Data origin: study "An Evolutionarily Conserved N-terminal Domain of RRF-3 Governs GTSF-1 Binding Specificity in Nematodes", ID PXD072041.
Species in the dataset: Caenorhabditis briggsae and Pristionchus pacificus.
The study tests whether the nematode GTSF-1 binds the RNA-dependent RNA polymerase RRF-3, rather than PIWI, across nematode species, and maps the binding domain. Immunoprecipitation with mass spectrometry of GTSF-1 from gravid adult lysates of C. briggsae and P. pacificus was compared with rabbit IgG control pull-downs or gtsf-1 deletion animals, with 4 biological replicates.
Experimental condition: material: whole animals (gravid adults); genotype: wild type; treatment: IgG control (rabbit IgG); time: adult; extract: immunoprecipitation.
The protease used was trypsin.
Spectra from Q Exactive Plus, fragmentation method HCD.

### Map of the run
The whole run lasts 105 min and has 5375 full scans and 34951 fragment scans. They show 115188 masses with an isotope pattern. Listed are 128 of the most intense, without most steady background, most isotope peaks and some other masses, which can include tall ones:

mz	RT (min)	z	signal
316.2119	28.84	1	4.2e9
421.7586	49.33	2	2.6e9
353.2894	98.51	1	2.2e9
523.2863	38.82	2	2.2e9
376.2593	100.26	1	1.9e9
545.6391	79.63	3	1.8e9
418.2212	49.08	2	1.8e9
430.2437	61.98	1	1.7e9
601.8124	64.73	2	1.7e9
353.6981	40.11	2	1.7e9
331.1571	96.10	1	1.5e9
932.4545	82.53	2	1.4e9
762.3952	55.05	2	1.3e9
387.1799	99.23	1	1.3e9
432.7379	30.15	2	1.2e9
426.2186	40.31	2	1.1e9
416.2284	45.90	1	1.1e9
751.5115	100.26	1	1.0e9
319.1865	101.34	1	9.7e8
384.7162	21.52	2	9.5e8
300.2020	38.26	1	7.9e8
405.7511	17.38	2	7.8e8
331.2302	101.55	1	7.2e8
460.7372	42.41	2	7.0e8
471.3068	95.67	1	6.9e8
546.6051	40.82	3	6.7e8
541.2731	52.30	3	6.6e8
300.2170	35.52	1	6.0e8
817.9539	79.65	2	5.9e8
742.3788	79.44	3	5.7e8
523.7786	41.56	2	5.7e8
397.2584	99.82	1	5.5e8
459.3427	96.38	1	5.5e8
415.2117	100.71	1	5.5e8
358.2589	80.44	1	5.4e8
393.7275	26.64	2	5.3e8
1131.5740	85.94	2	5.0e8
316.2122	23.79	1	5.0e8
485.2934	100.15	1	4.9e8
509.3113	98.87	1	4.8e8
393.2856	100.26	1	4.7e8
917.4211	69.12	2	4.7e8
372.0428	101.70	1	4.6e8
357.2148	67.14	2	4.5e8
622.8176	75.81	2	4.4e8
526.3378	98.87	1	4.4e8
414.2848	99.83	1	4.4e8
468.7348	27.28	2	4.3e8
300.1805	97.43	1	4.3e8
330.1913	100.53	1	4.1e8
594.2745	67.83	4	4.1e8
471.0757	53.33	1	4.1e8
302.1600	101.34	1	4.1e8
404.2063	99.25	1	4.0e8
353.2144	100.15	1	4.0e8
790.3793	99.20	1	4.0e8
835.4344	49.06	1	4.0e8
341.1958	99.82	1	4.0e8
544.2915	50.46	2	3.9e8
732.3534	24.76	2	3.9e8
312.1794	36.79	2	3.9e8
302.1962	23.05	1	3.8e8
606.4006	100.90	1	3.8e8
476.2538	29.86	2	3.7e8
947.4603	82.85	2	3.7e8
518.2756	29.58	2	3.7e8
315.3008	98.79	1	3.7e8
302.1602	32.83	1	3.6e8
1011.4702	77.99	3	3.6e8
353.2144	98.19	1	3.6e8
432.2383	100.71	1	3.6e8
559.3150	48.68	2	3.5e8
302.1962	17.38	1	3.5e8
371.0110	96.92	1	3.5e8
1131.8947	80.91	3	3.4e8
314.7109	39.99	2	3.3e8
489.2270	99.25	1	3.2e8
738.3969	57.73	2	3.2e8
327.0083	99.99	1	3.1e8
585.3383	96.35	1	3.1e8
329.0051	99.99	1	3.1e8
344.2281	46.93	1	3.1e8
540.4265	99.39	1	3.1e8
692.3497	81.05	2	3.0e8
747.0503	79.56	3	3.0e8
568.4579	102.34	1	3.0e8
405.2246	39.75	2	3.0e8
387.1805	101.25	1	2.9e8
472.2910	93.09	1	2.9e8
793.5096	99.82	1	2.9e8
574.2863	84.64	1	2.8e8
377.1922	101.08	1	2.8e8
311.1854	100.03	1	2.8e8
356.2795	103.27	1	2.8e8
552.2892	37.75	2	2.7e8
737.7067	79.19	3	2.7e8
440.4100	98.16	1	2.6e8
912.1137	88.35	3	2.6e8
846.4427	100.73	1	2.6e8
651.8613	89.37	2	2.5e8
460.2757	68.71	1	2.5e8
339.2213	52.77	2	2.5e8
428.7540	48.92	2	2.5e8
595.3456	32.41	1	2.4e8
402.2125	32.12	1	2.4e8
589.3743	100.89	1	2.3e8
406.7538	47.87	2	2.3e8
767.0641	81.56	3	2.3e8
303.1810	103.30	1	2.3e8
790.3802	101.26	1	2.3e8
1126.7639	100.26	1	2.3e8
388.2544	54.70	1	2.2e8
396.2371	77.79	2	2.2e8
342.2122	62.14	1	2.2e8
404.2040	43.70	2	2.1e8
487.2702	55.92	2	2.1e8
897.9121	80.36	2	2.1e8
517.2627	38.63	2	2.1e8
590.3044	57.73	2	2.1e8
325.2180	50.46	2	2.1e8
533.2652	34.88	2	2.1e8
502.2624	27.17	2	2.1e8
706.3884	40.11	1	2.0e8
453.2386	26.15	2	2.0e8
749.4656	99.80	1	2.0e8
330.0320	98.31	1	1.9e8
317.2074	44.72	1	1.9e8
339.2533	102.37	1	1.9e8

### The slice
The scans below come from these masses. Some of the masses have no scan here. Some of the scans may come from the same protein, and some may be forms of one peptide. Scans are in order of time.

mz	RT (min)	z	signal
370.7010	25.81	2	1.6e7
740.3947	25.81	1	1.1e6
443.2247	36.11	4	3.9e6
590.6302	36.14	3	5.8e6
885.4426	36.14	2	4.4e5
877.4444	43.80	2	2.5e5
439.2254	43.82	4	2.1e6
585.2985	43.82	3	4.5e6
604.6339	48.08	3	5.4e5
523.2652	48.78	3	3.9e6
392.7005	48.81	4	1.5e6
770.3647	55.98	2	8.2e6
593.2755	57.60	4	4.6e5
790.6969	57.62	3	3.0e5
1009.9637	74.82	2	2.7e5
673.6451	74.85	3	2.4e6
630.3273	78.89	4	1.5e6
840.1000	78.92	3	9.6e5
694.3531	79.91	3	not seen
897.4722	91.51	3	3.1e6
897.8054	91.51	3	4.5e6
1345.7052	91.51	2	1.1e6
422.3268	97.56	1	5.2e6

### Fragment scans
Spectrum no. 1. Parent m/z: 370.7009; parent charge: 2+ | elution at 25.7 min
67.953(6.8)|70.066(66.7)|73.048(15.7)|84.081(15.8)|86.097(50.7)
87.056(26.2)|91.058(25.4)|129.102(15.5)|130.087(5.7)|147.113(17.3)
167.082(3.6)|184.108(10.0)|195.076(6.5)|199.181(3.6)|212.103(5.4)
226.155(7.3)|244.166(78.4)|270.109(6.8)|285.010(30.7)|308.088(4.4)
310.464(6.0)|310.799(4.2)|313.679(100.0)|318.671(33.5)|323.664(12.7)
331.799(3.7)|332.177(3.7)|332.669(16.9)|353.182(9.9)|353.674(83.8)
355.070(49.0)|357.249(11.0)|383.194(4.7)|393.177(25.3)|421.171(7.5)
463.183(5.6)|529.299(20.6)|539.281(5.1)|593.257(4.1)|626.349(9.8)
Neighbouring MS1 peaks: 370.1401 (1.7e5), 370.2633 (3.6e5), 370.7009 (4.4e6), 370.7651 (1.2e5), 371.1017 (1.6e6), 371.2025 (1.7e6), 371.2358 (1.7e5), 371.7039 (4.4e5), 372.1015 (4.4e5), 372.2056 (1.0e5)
Annotated peaks:
- 147.11: y1 +K
- 244.17: y2 +P
- 357.25: y3 +L
- 529.30: y5 +GD
- 626.35: y6 +P
- 313.68: y6++
- 212.10: b2 +NP
- 129.10: y1-H2O
- 130.09: y1-NH3
- 226.16: y2-H2O
- 195.08: b2-NH3
- 87.06: a1
- 184.11: a2
- 270.11: internal PGD
- 383.19: internal PGDL
- 70.07: imm. P
- 84.08: imm. K-NH3
- 86.10: imm. L/I
Best match: NPGDLPK
Confidence in the match: 0.99
Source protein: Pyruvate kinase (WBGene00108891, A0A2A6BV53, Pristionchus pacificus)

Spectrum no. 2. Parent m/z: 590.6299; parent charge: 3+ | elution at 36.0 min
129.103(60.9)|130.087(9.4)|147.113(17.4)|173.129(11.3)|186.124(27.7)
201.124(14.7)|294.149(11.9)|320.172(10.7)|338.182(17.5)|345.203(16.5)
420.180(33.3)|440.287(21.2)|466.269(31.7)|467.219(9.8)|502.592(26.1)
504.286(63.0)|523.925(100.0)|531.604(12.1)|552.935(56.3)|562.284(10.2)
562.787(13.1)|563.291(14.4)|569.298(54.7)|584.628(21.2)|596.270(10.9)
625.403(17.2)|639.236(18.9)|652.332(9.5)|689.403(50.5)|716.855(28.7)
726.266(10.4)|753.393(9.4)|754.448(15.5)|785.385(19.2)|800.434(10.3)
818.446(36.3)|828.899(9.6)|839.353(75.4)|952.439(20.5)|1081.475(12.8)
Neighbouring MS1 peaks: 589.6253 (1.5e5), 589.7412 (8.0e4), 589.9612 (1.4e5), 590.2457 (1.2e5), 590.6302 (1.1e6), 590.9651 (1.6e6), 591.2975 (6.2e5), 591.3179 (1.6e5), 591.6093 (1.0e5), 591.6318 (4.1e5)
Annotated peaks:
- 147.11: y1 +K
- 294.15: y2 +M[Oxidation]
- 504.29: y4 +PL
- 689.40: y6 +GK
- 345.20: y6++
- 818.45: y7 +E
- 466.27: y8++ +L
- 652.33: y11++ +EQD
- 716.86: y12++ +E
- 785.39: y13++ +H
- 523.93: y13+++
- 828.90: y14++ +S
- 552.94: y14+++
- 201.12: b2 +LS
- 338.18: b3 +H
- 596.27: b5 +EE
- 839.35: b7 +QD
- 420.18: b7++
- 952.44: b8 +L
- 1081.48: b9 +E
- 129.10: y1-H2O
- 130.09: y1-NH3
- 440.29: y4-CH4SO
- 625.40: y6-CH4SO
- 754.45: y7-CH4SO
- 800.43: y7-H2O
- 320.17: b3-H2O
- 173.13: a2
- 569.30: precursor-CH4SO+++
- 584.63: precursor-H2O+++
- 186.12: internal GK
Best match: LSHEEQDLEGKPLM[Oxidation]K
Confidence in the match: 0.99
Source protein: Pyruvate kinase (WBGene00108891, A0A2A6BV53, Pristionchus pacificus)

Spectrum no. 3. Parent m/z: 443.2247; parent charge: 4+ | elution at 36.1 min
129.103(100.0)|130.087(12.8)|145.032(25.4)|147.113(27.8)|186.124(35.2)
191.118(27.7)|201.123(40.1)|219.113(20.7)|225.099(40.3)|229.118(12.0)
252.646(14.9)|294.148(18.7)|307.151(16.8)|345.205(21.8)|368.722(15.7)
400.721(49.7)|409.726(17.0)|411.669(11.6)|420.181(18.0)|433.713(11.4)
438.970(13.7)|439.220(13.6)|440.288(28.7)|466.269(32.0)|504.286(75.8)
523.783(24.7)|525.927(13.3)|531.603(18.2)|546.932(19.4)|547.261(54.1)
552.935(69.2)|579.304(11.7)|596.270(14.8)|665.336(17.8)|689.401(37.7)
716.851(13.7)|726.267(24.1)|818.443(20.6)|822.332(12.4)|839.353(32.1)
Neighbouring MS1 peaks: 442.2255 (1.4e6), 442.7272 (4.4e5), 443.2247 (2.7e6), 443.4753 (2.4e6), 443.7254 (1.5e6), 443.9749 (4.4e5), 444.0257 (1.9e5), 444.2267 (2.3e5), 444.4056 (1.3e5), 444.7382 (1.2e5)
Same neutral mass as scan 2, in a different charge state and at about the same time. The peaks in common include that scan's y2, y4, y6, y6++, y7, y8++, y12++ and y14+++.
Annotated peaks:
- 147.11: y1 +K
- 294.15: y2 +M[Oxidation]
- 504.29: y4 +PL
- 252.65: y4++
- 689.40: y6 +GK
- 345.21: y6++
- 818.44: y7 +E
- 409.73: y7++
- 466.27: y8++ +L
- 523.78: y9++ +D
- 716.85: y12++ +EEQ
- 552.94: y14+++ +SH
- 201.12: b2 +LS
- 596.27: b5 +HEE
- 839.35: b7 +QD
- 420.18: b7++
- 129.10: y1-H2O
- 130.09: y1-NH3
- 440.29: y4-CH4SO
- 400.72: y7-H2O++
- 822.33: b7-NH3
- 411.67: b7-NH3++
- 438.97: precursor-NH3++++
- 186.12: internal GK
- 225.10: internal SH
- 229.12: internal DL
- 439.22: precursor-NH3++++ 13C
Best match: LSHEEQDLEGKPLM[Oxidation]K
Confidence in the match: 0.99
Source protein: Pyruvate kinase (WBGene00108891, A0A2A6BV53, Pristionchus pacificus)

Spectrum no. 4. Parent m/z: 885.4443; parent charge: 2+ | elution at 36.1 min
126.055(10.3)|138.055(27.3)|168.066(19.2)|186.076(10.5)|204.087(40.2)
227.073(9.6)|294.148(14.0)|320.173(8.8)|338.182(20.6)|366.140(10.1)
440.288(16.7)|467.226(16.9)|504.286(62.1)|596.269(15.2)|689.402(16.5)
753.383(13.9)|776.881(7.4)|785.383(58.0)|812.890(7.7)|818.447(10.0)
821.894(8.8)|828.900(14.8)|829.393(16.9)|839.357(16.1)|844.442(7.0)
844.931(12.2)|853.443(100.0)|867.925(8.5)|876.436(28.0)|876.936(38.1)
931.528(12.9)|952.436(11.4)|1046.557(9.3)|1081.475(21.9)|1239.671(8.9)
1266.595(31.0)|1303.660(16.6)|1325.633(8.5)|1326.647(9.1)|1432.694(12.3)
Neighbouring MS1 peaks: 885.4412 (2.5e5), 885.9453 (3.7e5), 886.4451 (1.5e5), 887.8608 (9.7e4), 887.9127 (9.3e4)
The same neutral mass as scan 3, in a different charge state and at about the same time. Recurring here: scan 3's b5, b7, y2, y4, y6 and y7.
Annotated peaks:
- 294.15: y2 +M[Oxidation]K
- 504.29: y4 +PL
- 689.40: y6 +GK
- 818.45: y7 +E
- 931.53: y8 +L
- 1046.56: y9 +D
- 1303.66: y11 +EQ
- 1432.69: y12 +E
- 785.38: y13++ +H
- 828.90: y14++ +S
- 338.18: b3 +LSH
- 467.23: b4 +E
- 596.27: b5 +E
- 839.36: b7 +QD
- 952.44: b8 +L
- 1081.48: b9 +E
- 1266.60: b11 +GK
- 440.29: y4-CH4SO
- 753.38: y13-CH4SO++
- 320.17: b3-H2O
- 853.44: precursor-CH4SO++
- 876.44: precursor-H2O++
- 876.94: precursor-NH3++
Best match: LSHEEQDLEGKPLM[Oxidation]K
Confidence in the match: 0.99
Source protein: Pyruvate kinase (WBGene00108891, A0A2A6BV53, Pristionchus pacificus)

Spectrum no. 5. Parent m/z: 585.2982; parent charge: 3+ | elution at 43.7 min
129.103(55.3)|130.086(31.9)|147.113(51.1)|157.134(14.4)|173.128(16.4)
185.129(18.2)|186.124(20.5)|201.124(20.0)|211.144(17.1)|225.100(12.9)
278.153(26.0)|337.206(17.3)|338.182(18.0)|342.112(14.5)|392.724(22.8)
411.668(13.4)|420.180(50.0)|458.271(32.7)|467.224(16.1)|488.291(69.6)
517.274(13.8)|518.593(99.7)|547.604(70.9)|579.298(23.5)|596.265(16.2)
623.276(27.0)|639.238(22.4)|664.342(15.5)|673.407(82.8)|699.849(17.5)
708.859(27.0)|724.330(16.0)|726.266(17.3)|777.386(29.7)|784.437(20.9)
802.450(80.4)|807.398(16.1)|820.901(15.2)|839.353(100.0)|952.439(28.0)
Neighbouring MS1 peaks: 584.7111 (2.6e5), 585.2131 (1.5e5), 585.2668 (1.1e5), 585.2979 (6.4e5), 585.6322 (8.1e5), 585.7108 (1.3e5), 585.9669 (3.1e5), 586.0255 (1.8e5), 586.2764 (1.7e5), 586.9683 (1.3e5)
Compared with scan 2, this peptide measures about 16.00 Da lighter. Shared peaks include that scan's b2, b3, b5, b7, b7++, b8 and y1. Moved by the same mass, divided by the ion's charge: scan 2's y2 to 278.15, y4 to 488.29, y6 to 673.41, y6++ to 337.21, y7 to 802.45.
Annotated peaks:
- 147.11: y1 +K
- 278.15: y2 +M
- 488.29: y4 +PL
- 673.41: y6 +GK
- 337.21: y6++
- 802.45: y7 +E
- 458.27: y8++ +L
- 708.86: y12++
- 777.39: y13++ +H
- 518.59: y13+++
- 820.90: y14++ +S
- 547.60: y14+++
- 201.12: b2 +LS
- 338.18: b3 +H
- 467.22: b4 +E
- 596.27: b5 +E
- 724.33: b6 +Q
- 839.35: b7 +D
- 420.18: b7++
- 952.44: b8 +L
- 129.10: y1-H2O
- 130.09: y1-NH3
- 784.44: y7-H2O
- 392.72: y7-H2O++
- 699.85: y12-H2O++
- 411.67: b7-NH3++
- 173.13: a2
- 579.30: precursor-H2O+++
- 186.12: internal GK
- 211.14: internal PL
- 225.10: internal SH
Best match: LSHEEQDLEGKPLMK
Confidence in the match: 0.99
Source protein: Pyruvate kinase (WBGene00108891, A0A2A6BV53, Pristionchus pacificus)

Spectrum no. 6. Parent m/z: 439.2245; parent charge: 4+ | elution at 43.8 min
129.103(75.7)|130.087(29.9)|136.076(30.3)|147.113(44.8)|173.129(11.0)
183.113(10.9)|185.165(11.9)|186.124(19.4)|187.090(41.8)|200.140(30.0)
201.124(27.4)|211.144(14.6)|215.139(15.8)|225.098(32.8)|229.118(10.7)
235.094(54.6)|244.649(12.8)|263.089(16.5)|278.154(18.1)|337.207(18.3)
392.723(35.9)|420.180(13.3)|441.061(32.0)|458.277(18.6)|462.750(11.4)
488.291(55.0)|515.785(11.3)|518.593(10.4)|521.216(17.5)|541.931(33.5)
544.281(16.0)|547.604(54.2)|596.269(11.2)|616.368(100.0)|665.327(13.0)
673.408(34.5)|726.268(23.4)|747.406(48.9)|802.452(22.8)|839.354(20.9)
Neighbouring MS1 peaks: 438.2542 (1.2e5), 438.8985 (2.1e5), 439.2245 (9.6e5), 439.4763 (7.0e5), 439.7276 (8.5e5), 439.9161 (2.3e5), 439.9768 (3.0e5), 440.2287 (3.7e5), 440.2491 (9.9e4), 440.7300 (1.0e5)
Same neutral mass as scan 5, in a different charge state and at about the same time. Recurring here: that scan's y1, y2, y4, y6, y6++, y7, y13+++ and y14+++.
Annotated peaks:
- 147.11: y1 +K
- 278.15: y2 +M
- 488.29: y4 +PL
- 244.65: y4++
- 673.41: y6 +GK
- 337.21: y6++
- 802.45: y7 +E
- 515.79: y9++ +DL
- 518.59: y13+++
- 547.60: y14+++ +S
- 201.12: b2 +LS
- 596.27: b5 +HEE
- 839.35: b7 +QD
- 420.18: b7++
- 129.10: y1-H2O
- 130.09: y1-NH3
- 392.72: y7-H2O++
- 183.11: b2-H2O
- 173.13: a2
- 186.12: internal GK
- 211.14: internal PL
- 225.10: internal SH
- 229.12: internal DL
Best match: LSHEEQDLEGKPLMK
Confidence in the match: 0.99
Source protein: Pyruvate kinase (WBGene00108891, A0A2A6BV53, Pristionchus pacificus)

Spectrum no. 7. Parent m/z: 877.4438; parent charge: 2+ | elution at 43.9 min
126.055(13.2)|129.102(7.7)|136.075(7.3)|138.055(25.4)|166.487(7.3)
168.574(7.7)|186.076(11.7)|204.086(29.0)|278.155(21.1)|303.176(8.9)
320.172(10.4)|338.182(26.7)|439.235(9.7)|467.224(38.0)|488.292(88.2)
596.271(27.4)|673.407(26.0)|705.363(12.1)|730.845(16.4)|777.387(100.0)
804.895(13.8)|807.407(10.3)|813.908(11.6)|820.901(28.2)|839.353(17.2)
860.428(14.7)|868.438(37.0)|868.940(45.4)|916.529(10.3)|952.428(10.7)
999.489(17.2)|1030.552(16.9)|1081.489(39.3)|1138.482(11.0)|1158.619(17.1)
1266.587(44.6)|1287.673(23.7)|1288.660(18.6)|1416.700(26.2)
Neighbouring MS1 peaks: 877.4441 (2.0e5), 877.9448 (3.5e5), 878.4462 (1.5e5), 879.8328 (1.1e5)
Same neutral mass as scan 5, in a different charge state and at about the same time. Shared peaks include that scan's b5, b7, b8, y2, y4, y6, y13++ and y14++.
Annotated peaks:
- 278.16: y2 +MK
- 488.29: y4 +PL
- 673.41: y6 +GK
- 1030.55: y9 +DLE
- 1158.62: y10 +Q
- 1287.67: y11 +E
- 1416.70: y12 +E
- 777.39: y13++ +H
- 820.90: y14++ +S
- 338.18: b3 +LSH
- 467.22: b4 +E
- 596.27: b5 +E
- 839.35: b7 +QD
- 952.43: b8 +L
- 1081.49: b9 +E
- 1138.48: b10 +G
- 1266.59: b11 +K
- 129.10: y1-H2O
- 320.17: b3-H2O
- 868.44: precursor-H2O++
- 868.94: precursor-NH3++
Best match: LSHEEQDLEGKPLMK
Confidence in the match: 0.99
Source protein: Pyruvate kinase (WBGene00108891, A0A2A6BV53, Pristionchus pacificus)

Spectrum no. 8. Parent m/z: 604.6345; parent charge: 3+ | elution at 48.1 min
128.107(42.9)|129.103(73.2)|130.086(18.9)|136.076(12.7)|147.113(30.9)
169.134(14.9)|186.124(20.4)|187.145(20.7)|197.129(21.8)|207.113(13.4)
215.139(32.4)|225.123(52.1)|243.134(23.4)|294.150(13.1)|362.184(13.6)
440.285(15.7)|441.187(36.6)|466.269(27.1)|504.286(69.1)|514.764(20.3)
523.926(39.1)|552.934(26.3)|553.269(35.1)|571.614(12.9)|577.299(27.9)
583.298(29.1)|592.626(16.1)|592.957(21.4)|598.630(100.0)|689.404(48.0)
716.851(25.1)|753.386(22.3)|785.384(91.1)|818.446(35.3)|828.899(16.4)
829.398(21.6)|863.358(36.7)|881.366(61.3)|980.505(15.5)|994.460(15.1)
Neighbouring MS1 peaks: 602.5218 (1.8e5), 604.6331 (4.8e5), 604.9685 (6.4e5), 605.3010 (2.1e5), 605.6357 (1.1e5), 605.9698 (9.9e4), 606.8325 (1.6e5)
Relative to scan 4, this peptide measures about 42.01 Da heavier. Recurring here: that scan's y2, y4, y6, y7, y13++ and y14++. Shifted by that mass: scan 4's b7 to 881.37.
Annotated peaks:
- 147.11: y1 +K
- 294.15: y2 +M[Oxidation]
- 504.29: y4 +PL
- 689.40: y6 +GK
- 818.45: y7 +E
- 466.27: y8++ +L
- 716.85: y12++
- 785.38: y13++ +H
- 523.93: y13+++
- 828.90: y14++ +S
- 552.93: y14+++
- 243.13: b2 +[Acetyl]-LS
- 881.37: b7
- 441.19: b7++
- 129.10: y1-H2O
- 130.09: y1-NH3
- 440.29: y4-CH4SO
- 753.39: y13-CH4SO++
- 225.12: b2-H2O
- 362.18: b3-H2O
- 863.36: b7-H2O
- 128.11: a1
- 215.14: a2
- 583.30: precursor-CH4SO+++
- 598.63: precursor-H2O+++
- 186.12: internal GK
- 553.27: y14+++ 13C
- 829.40: y14++ 13C
Best match: [Acetyl]-LSHEEQDLEGKPLM[Oxidation]K
Confidence in the match: 0.80
Lower-ranked matches: another sequence or form, probability 0.20
Source protein: Pyruvate kinase (WBGene00108891, A0A2A6BV53, Pristionchus pacificus), if the peptide is right

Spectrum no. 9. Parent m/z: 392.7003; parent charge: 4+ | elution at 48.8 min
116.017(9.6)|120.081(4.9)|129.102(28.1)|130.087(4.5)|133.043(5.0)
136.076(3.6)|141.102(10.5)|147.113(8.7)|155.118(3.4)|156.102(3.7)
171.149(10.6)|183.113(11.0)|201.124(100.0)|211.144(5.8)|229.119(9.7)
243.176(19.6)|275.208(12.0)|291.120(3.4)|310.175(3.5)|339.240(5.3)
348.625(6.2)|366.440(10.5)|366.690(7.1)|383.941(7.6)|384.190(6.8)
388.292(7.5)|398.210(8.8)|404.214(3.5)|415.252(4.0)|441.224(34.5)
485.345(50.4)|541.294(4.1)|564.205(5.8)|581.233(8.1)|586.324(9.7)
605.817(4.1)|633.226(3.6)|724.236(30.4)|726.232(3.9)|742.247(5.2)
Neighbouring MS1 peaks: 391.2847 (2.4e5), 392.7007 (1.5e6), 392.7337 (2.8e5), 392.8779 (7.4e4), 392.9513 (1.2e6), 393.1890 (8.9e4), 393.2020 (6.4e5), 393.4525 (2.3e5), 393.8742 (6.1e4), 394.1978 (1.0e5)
Annotated peaks:
- 147.11: y1 +K
- 275.21: y2 +K
- 388.29: y3 +L
- 485.35: y4 +P
- 243.18: y4++
- 415.25: y7++ +AC[Carbamidomethyl]I
- 541.29: y9++ +DH
- 605.82: y10++ +E
- 404.21: y10+++
- 229.12: b2 +DL
- 129.10: y1-H2O
- 130.09: y1-NH3
- 201.12: a2
- 211.14: internal IP
- 339.24: internal PLK
- 133.04: imm. C(cam)
Best match: DLEEDHAC[Carbamidomethyl]IPLKK
Confidence in the match: 0.99
Source protein: Pyruvate kinase (WBGene00108891, A0A2A6BV53, Pristionchus pacificus)

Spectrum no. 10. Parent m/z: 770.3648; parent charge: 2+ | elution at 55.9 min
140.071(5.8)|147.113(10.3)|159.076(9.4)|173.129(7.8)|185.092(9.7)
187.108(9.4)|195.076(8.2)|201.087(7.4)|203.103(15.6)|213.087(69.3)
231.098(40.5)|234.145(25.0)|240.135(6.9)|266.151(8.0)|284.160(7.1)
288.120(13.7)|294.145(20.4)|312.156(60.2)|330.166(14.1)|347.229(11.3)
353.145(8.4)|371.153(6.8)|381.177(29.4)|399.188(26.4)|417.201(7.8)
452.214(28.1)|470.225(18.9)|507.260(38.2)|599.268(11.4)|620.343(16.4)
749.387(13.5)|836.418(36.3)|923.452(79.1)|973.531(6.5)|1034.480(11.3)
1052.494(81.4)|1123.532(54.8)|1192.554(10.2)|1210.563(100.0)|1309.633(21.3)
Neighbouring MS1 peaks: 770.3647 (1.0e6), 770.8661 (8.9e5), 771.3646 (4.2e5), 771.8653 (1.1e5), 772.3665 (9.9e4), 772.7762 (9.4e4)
Annotated peaks:
- 147.11: y1 +K
- 234.15: y2 +S
- 347.23: y3 +L
- 507.26: y4 +C[Carbamidomethyl]
- 620.34: y5 +I
- 749.39: y6 +E
- 836.42: y7 +S
- 923.45: y8 +S
- 1052.49: y9 +E
- 1123.53: y10 +A
- 1210.56: y11 +S
- 1309.63: y12 +V
- 231.10: b2 +ET
- 330.17: b3 +V
- 417.20: b4 +S
- 1034.48: y9-H2O
- 1192.55: y11-H2O
- 213.09: b2-H2O
- 312.16: b3-H2O
- 399.19: b4-H2O
- 470.23: b5-H2O
- 599.27: b6-H2O
- 203.10: a2
- 159.08: internal SA
- 187.11: internal VS
- 201.09: internal AE
- 288.12: internal SAE
Best match: ETVSAESSEIC[Carbamidomethyl]LSK
Confidence in the match: 0.99
Source protein: Pyruvate kinase (WBGene00108891, A0A2A6BV53, Pristionchus pacificus)

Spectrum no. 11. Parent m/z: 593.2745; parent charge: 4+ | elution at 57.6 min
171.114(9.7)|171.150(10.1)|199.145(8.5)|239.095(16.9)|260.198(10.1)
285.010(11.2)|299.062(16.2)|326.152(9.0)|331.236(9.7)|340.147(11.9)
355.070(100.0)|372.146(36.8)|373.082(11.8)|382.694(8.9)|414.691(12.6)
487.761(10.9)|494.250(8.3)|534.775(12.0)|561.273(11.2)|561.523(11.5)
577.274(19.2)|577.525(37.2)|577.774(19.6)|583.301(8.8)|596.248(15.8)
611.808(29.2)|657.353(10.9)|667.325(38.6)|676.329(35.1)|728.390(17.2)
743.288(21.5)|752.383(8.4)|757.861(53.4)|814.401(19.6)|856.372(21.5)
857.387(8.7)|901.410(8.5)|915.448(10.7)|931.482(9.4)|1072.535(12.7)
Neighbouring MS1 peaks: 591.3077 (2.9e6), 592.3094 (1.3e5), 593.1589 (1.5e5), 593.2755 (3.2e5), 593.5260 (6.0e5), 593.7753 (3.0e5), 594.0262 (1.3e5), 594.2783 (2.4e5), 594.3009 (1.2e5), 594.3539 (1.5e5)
Annotated peaks:
- 260.20: y2 +IK
- 331.24: y3 +A
- 931.48: y9
- 534.78: y10++ +H
- 583.30: y11++ +P
- 611.81: y12++ +G
- 676.33: y13++ +E
- 757.86: y14++ +Y
- 814.40: y15++ +L
- 596.25: b4
- 743.29: b5 +M[Oxidation]
- 372.15: b5++
- 856.37: b6 +L
- 667.33: y13-H2O++
- 577.27: precursor-CH4SO++++
- 171.11: internal AV
- 577.53: precursor-CH4SO++++ 13C
- 577.77: precursor-CH4SO++++ 13C2
Best match: YRM[Oxidation]EM[Oxidation]LYEGPHDDEAAVAIK
Confidence in the match: 0.99
Source protein: Pyruvate kinase (WBGene00108891, A0A2A6BV53, Pristionchus pacificus)

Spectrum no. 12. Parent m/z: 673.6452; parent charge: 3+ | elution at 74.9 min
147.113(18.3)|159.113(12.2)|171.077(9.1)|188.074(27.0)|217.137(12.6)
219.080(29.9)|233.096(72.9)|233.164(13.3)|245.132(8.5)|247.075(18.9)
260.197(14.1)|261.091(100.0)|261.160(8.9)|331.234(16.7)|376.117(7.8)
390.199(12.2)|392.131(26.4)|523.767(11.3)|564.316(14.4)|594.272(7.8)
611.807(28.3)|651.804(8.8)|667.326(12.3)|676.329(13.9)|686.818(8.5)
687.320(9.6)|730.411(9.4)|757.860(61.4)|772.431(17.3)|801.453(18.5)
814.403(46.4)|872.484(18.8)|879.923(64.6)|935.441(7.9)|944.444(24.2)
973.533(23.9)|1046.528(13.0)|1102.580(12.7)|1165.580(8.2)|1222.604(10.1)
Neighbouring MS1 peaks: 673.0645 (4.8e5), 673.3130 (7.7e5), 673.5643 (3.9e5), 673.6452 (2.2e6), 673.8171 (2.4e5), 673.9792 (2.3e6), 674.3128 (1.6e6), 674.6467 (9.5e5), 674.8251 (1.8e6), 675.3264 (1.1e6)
Compared with scan 11, this peptide measures about 351.16 Da lighter. Recurring here: scan 11's y2, y3, y12++, y13++, y14++ and y15++. Shifted by that mass: that scan's b5 to 392.13 (b3 here).
Annotated peaks:
- 147.11: y1 +K
- 260.20: y2 +I
- 331.23: y3 +A
- 1165.58: y11
- 1222.60: y12 +G
- 611.81: y12++
- 676.33: y13++ +E
- 757.86: y14++ +Y
- 814.40: y15++ +L
- 879.92: y16++ +M
- 944.44: y17++ +E
- 261.09: b2 +ME
- 392.13: b3 +M
- 667.33: y13-H2O++
- 935.44: y17-H2O++
- 233.10: a2
- 217.14: internal ML-CO
- 245.13: internal ML
Best match: MEMLYEGPHDDEAAVAIK
Confidence in the match: 0.99
Source protein: Pyruvate kinase (WBGene00108891, A0A2A6BV53, Pristionchus pacificus)

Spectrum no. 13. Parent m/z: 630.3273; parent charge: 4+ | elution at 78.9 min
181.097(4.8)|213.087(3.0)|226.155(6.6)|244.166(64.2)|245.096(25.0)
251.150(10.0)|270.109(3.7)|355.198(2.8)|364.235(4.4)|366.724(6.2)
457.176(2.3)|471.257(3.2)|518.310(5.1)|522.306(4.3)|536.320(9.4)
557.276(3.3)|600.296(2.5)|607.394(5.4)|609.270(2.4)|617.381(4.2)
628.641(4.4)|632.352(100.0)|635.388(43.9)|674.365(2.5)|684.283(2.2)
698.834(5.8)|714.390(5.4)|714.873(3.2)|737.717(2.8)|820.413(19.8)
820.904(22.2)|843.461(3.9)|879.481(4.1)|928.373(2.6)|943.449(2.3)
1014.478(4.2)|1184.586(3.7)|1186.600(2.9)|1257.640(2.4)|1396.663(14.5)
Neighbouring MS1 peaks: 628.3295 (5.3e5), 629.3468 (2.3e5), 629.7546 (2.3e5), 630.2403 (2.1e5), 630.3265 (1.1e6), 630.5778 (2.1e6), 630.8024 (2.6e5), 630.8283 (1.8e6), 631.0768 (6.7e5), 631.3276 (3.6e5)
Annotated peaks:
- 244.17: y2 +PK
- 843.46: y8
- 1186.60: y11 +DDI
- 1257.64: y12 +A
- 820.41: y16++
- 628.64: y18+++ +PM[Oxidation]
- 251.15: b2 +LH
- 364.24: b3 +L
- 536.32: b5 +TA
- 635.39: b6 +V
- 366.72: b7++ +P
- 879.48: b8 +M[Oxidation]
- 226.16: y2-H2O
- 518.31: b5-H2O
- 617.38: b6-H2O
- 607.39: a6
- 213.09: internal PD
- 245.10: internal PM[Oxidation]
- 270.11: internal PDG
- 457.18: internal PM[Oxidation]PD
Best match: LHLTAVPM[Oxidation]PDGLADDIEAGKVDPK
Confidence in the match: 0.90
Source protein: Pyruvate kinase (WBGene00108891, A0A2A6BV53, Pristionchus pacificus)

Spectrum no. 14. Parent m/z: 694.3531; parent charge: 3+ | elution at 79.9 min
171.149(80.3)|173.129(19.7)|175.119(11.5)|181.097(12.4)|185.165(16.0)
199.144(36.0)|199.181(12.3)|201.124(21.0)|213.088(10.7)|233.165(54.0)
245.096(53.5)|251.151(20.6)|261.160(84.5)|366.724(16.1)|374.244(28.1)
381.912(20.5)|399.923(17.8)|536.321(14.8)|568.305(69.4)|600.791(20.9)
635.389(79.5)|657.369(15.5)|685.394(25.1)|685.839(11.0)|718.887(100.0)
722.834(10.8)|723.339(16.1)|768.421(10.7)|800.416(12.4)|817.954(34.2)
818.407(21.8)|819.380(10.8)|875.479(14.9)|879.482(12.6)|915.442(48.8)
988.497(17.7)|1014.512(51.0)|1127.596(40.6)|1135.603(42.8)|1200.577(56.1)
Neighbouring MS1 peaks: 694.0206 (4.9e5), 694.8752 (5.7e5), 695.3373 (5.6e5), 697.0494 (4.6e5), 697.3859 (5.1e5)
Annotated peaks:
- 988.50: y10
- 1200.58: y12 +PD
- 600.79: y12++
- 722.83: y14++ +PM[Oxidation]
- 251.15: b2 +LH
- 536.32: b5 +LTA
- 635.39: b6 +V
- 366.72: b7++ +P
- 879.48: b8 +M[Oxidation]
- 723.34: y14++ 13C
Best match: LHLTAVPM[Oxidation]PDGLADDIEAGK via the M+2 peak
Confidence in the match: 0.65
Lower-ranked matches: LHLTAVP[Oxidation]MPDGLADDIEAGK via the M+2 peak, probability 0.10; another sequence or form, probability 0.25
These differ only in where the modification sits.
Source protein: Pyruvate kinase (WBGene00108891, A0A2A6BV53, Pristionchus pacificus), if the peptide is right

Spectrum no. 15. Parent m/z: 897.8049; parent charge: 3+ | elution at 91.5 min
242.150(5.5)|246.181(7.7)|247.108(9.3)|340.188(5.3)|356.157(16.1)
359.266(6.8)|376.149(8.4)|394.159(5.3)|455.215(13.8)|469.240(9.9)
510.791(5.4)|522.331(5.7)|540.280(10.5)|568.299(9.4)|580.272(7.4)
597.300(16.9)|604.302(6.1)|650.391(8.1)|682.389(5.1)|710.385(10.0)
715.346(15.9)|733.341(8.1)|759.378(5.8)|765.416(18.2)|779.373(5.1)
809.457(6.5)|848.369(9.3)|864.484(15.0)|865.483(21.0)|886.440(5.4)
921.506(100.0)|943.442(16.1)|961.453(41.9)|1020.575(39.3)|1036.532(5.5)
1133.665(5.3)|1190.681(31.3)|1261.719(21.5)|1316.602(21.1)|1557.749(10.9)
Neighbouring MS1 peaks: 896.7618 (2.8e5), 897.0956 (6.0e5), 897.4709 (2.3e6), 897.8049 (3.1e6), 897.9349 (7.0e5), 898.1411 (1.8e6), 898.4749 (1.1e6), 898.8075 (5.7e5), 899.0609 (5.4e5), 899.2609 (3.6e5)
Annotated peaks:
- 246.18: y2 +VK
- 359.27: y3 +L
- 522.33: y4 +Y
- 650.39: y5 +Q
- 765.42: y6 +D
- 864.48: y7 +V
- 921.51: y8 +G
- 1020.58: y9 +V
- 510.79: y9++
- 1133.67: y10 +L
- 1190.68: y11 +G
- 1261.72: y12 +A
- 865.48: y17++
- 394.16: b3 +YTE
- 604.30: b5 +PI
- 733.34: b6 +E
- 848.37: b7 +D
- 961.45: b8 +I
- 1316.60: b12
- 1557.75: b15 +IAG
- 247.11: b2-H2O
- 376.15: b3-H2O
- 943.44: b8-H2O
- 242.15: internal IAG
- 340.19: internal EPI
- 356.16: internal PSGN
- 455.22: internal PIED
- 469.24: internal PSGNI
- 540.28: internal PSGNIA
- 568.30: internal PIEDI
Best match: YTEPIEDIPSGNIAGLVGVDQYLVK via the M+1 peak
Confidence in the match: 0.99
Source protein: Pyruvate kinase (WBGene00108891, A0A2A6BV53, Pristionchus pacificus)

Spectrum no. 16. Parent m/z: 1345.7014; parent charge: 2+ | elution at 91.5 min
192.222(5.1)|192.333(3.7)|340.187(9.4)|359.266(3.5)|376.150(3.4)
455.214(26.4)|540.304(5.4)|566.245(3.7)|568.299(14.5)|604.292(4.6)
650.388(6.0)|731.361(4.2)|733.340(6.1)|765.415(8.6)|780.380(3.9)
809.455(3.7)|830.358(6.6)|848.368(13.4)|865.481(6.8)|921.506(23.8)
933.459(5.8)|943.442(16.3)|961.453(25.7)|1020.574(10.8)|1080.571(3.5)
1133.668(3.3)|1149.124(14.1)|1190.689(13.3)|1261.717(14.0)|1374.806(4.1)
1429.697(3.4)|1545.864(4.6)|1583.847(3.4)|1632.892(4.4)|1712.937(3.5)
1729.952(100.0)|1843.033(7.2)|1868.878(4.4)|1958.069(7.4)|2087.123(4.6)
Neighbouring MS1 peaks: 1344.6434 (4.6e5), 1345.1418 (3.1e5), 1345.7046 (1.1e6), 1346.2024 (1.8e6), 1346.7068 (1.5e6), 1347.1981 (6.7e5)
Annotated peaks:
- 359.27: y3 +LVK
- 650.39: y5 +QY
- 765.42: y6 +D
- 921.51: y8 +GV
- 1020.57: y9 +V
- 1133.67: y10 +L
- 1190.69: y11 +G
- 1261.72: y12 +A
- 1374.81: y13 +I
- 1545.86: y15 +GN
- 1632.89: y16 +S
- 1729.95: y17 +P
- 865.48: y17++
- 1843.03: y18 +I
- 1958.07: y19 +D
- 2087.12: y20 +E
- 1149.12: y22++ +PI
- 733.34: b6
- 848.37: b7 +D
- 961.45: b8 +I
- 1429.70: b13
- 1712.94: y17-NH3
- 376.15: b3-H2O
- 830.36: b7-H2O
- 943.44: b8-H2O
- 933.46: a8
- 340.19: internal EPI
- 455.21: internal PIED
- 568.30: internal PIEDI
Best match: YTEPIEDIPSGNIAGLVGVDQYLVK
Confidence in the match: 0.99
Source protein: Pyruvate kinase (WBGene00108891, A0A2A6BV53, Pristionchus pacificus)

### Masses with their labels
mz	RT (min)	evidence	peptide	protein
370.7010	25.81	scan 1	NPGDLPK	Pyruvate kinase (A0A2A6BV53)
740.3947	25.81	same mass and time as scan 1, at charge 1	NPGDLPK	Pyruvate kinase (A0A2A6BV53)
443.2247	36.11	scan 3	LSHEEQDLEGKPLM[Oxidation]K	Pyruvate kinase (A0A2A6BV53)
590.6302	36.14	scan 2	LSHEEQDLEGKPLM[Oxidation]K	Pyruvate kinase (A0A2A6BV53)
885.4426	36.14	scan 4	LSHEEQDLEGKPLM[Oxidation]K	Pyruvate kinase (A0A2A6BV53)
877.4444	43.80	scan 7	LSHEEQDLEGKPLMK	Pyruvate kinase (A0A2A6BV53)
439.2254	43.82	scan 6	LSHEEQDLEGKPLMK	Pyruvate kinase (A0A2A6BV53)
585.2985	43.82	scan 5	LSHEEQDLEGKPLMK	Pyruvate kinase (A0A2A6BV53)
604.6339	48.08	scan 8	[Acetyl]-LSHEEQDLEGKPLM[Oxidation]K (uncertain)	Pyruvate kinase (A0A2A6BV53), if the peptide is right
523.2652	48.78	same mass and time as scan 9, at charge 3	DLEEDHAC[Carbamidomethyl]IPLKK	Pyruvate kinase (A0A2A6BV53)
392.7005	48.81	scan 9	DLEEDHAC[Carbamidomethyl]IPLKK	Pyruvate kinase (A0A2A6BV53)
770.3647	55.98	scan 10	ETVSAESSEIC[Carbamidomethyl]LSK	Pyruvate kinase (A0A2A6BV53)
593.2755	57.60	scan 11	YRM[Oxidation]EM[Oxidation]LYEGPHDDEAAVAIK	Pyruvate kinase (A0A2A6BV53)
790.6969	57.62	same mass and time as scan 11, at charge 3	YRM[Oxidation]EM[Oxidation]LYEGPHDDEAAVAIK	Pyruvate kinase (A0A2A6BV53)
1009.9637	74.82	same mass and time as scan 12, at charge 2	MEMLYEGPHDDEAAVAIK	Pyruvate kinase (A0A2A6BV53)
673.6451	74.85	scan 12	MEMLYEGPHDDEAAVAIK	Pyruvate kinase (A0A2A6BV53)
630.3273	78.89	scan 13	LHLTAVPM[Oxidation]PDGLADDIEAGKVDPK	Pyruvate kinase (A0A2A6BV53)
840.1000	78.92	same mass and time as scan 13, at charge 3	LHLTAVPM[Oxidation]PDGLADDIEAGKVDPK	Pyruvate kinase (A0A2A6BV53)
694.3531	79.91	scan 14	LHLTAVPM[Oxidation]PDGLADDIEAGK via the M+2 peak (uncertain)	Pyruvate kinase (A0A2A6BV53), if the peptide is right
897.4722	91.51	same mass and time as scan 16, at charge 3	YTEPIEDIPSGNIAGLVGVDQYLVK	Pyruvate kinase (A0A2A6BV53)
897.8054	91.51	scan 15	YTEPIEDIPSGNIAGLVGVDQYLVK via the M+1 peak	Pyruvate kinase (A0A2A6BV53)
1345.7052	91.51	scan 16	YTEPIEDIPSGNIAGLVGVDQYLVK	Pyruvate kinase (A0A2A6BV53)
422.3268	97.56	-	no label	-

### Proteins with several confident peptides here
- Scans 1, 2, 3, 4, 5, 6, 7, 9, 10, 11, 12, 13, 15 and 16: 8 peptides of Pyruvate kinase (WBGene00108891, A0A2A6BV53, Pristionchus pacificus). These scans cover residues 317-331, 361-380, 451-475, 507-513, 554-566, 575-588 and 596-619 of its 1440 residues. Scans 8 and 14 may belong here too.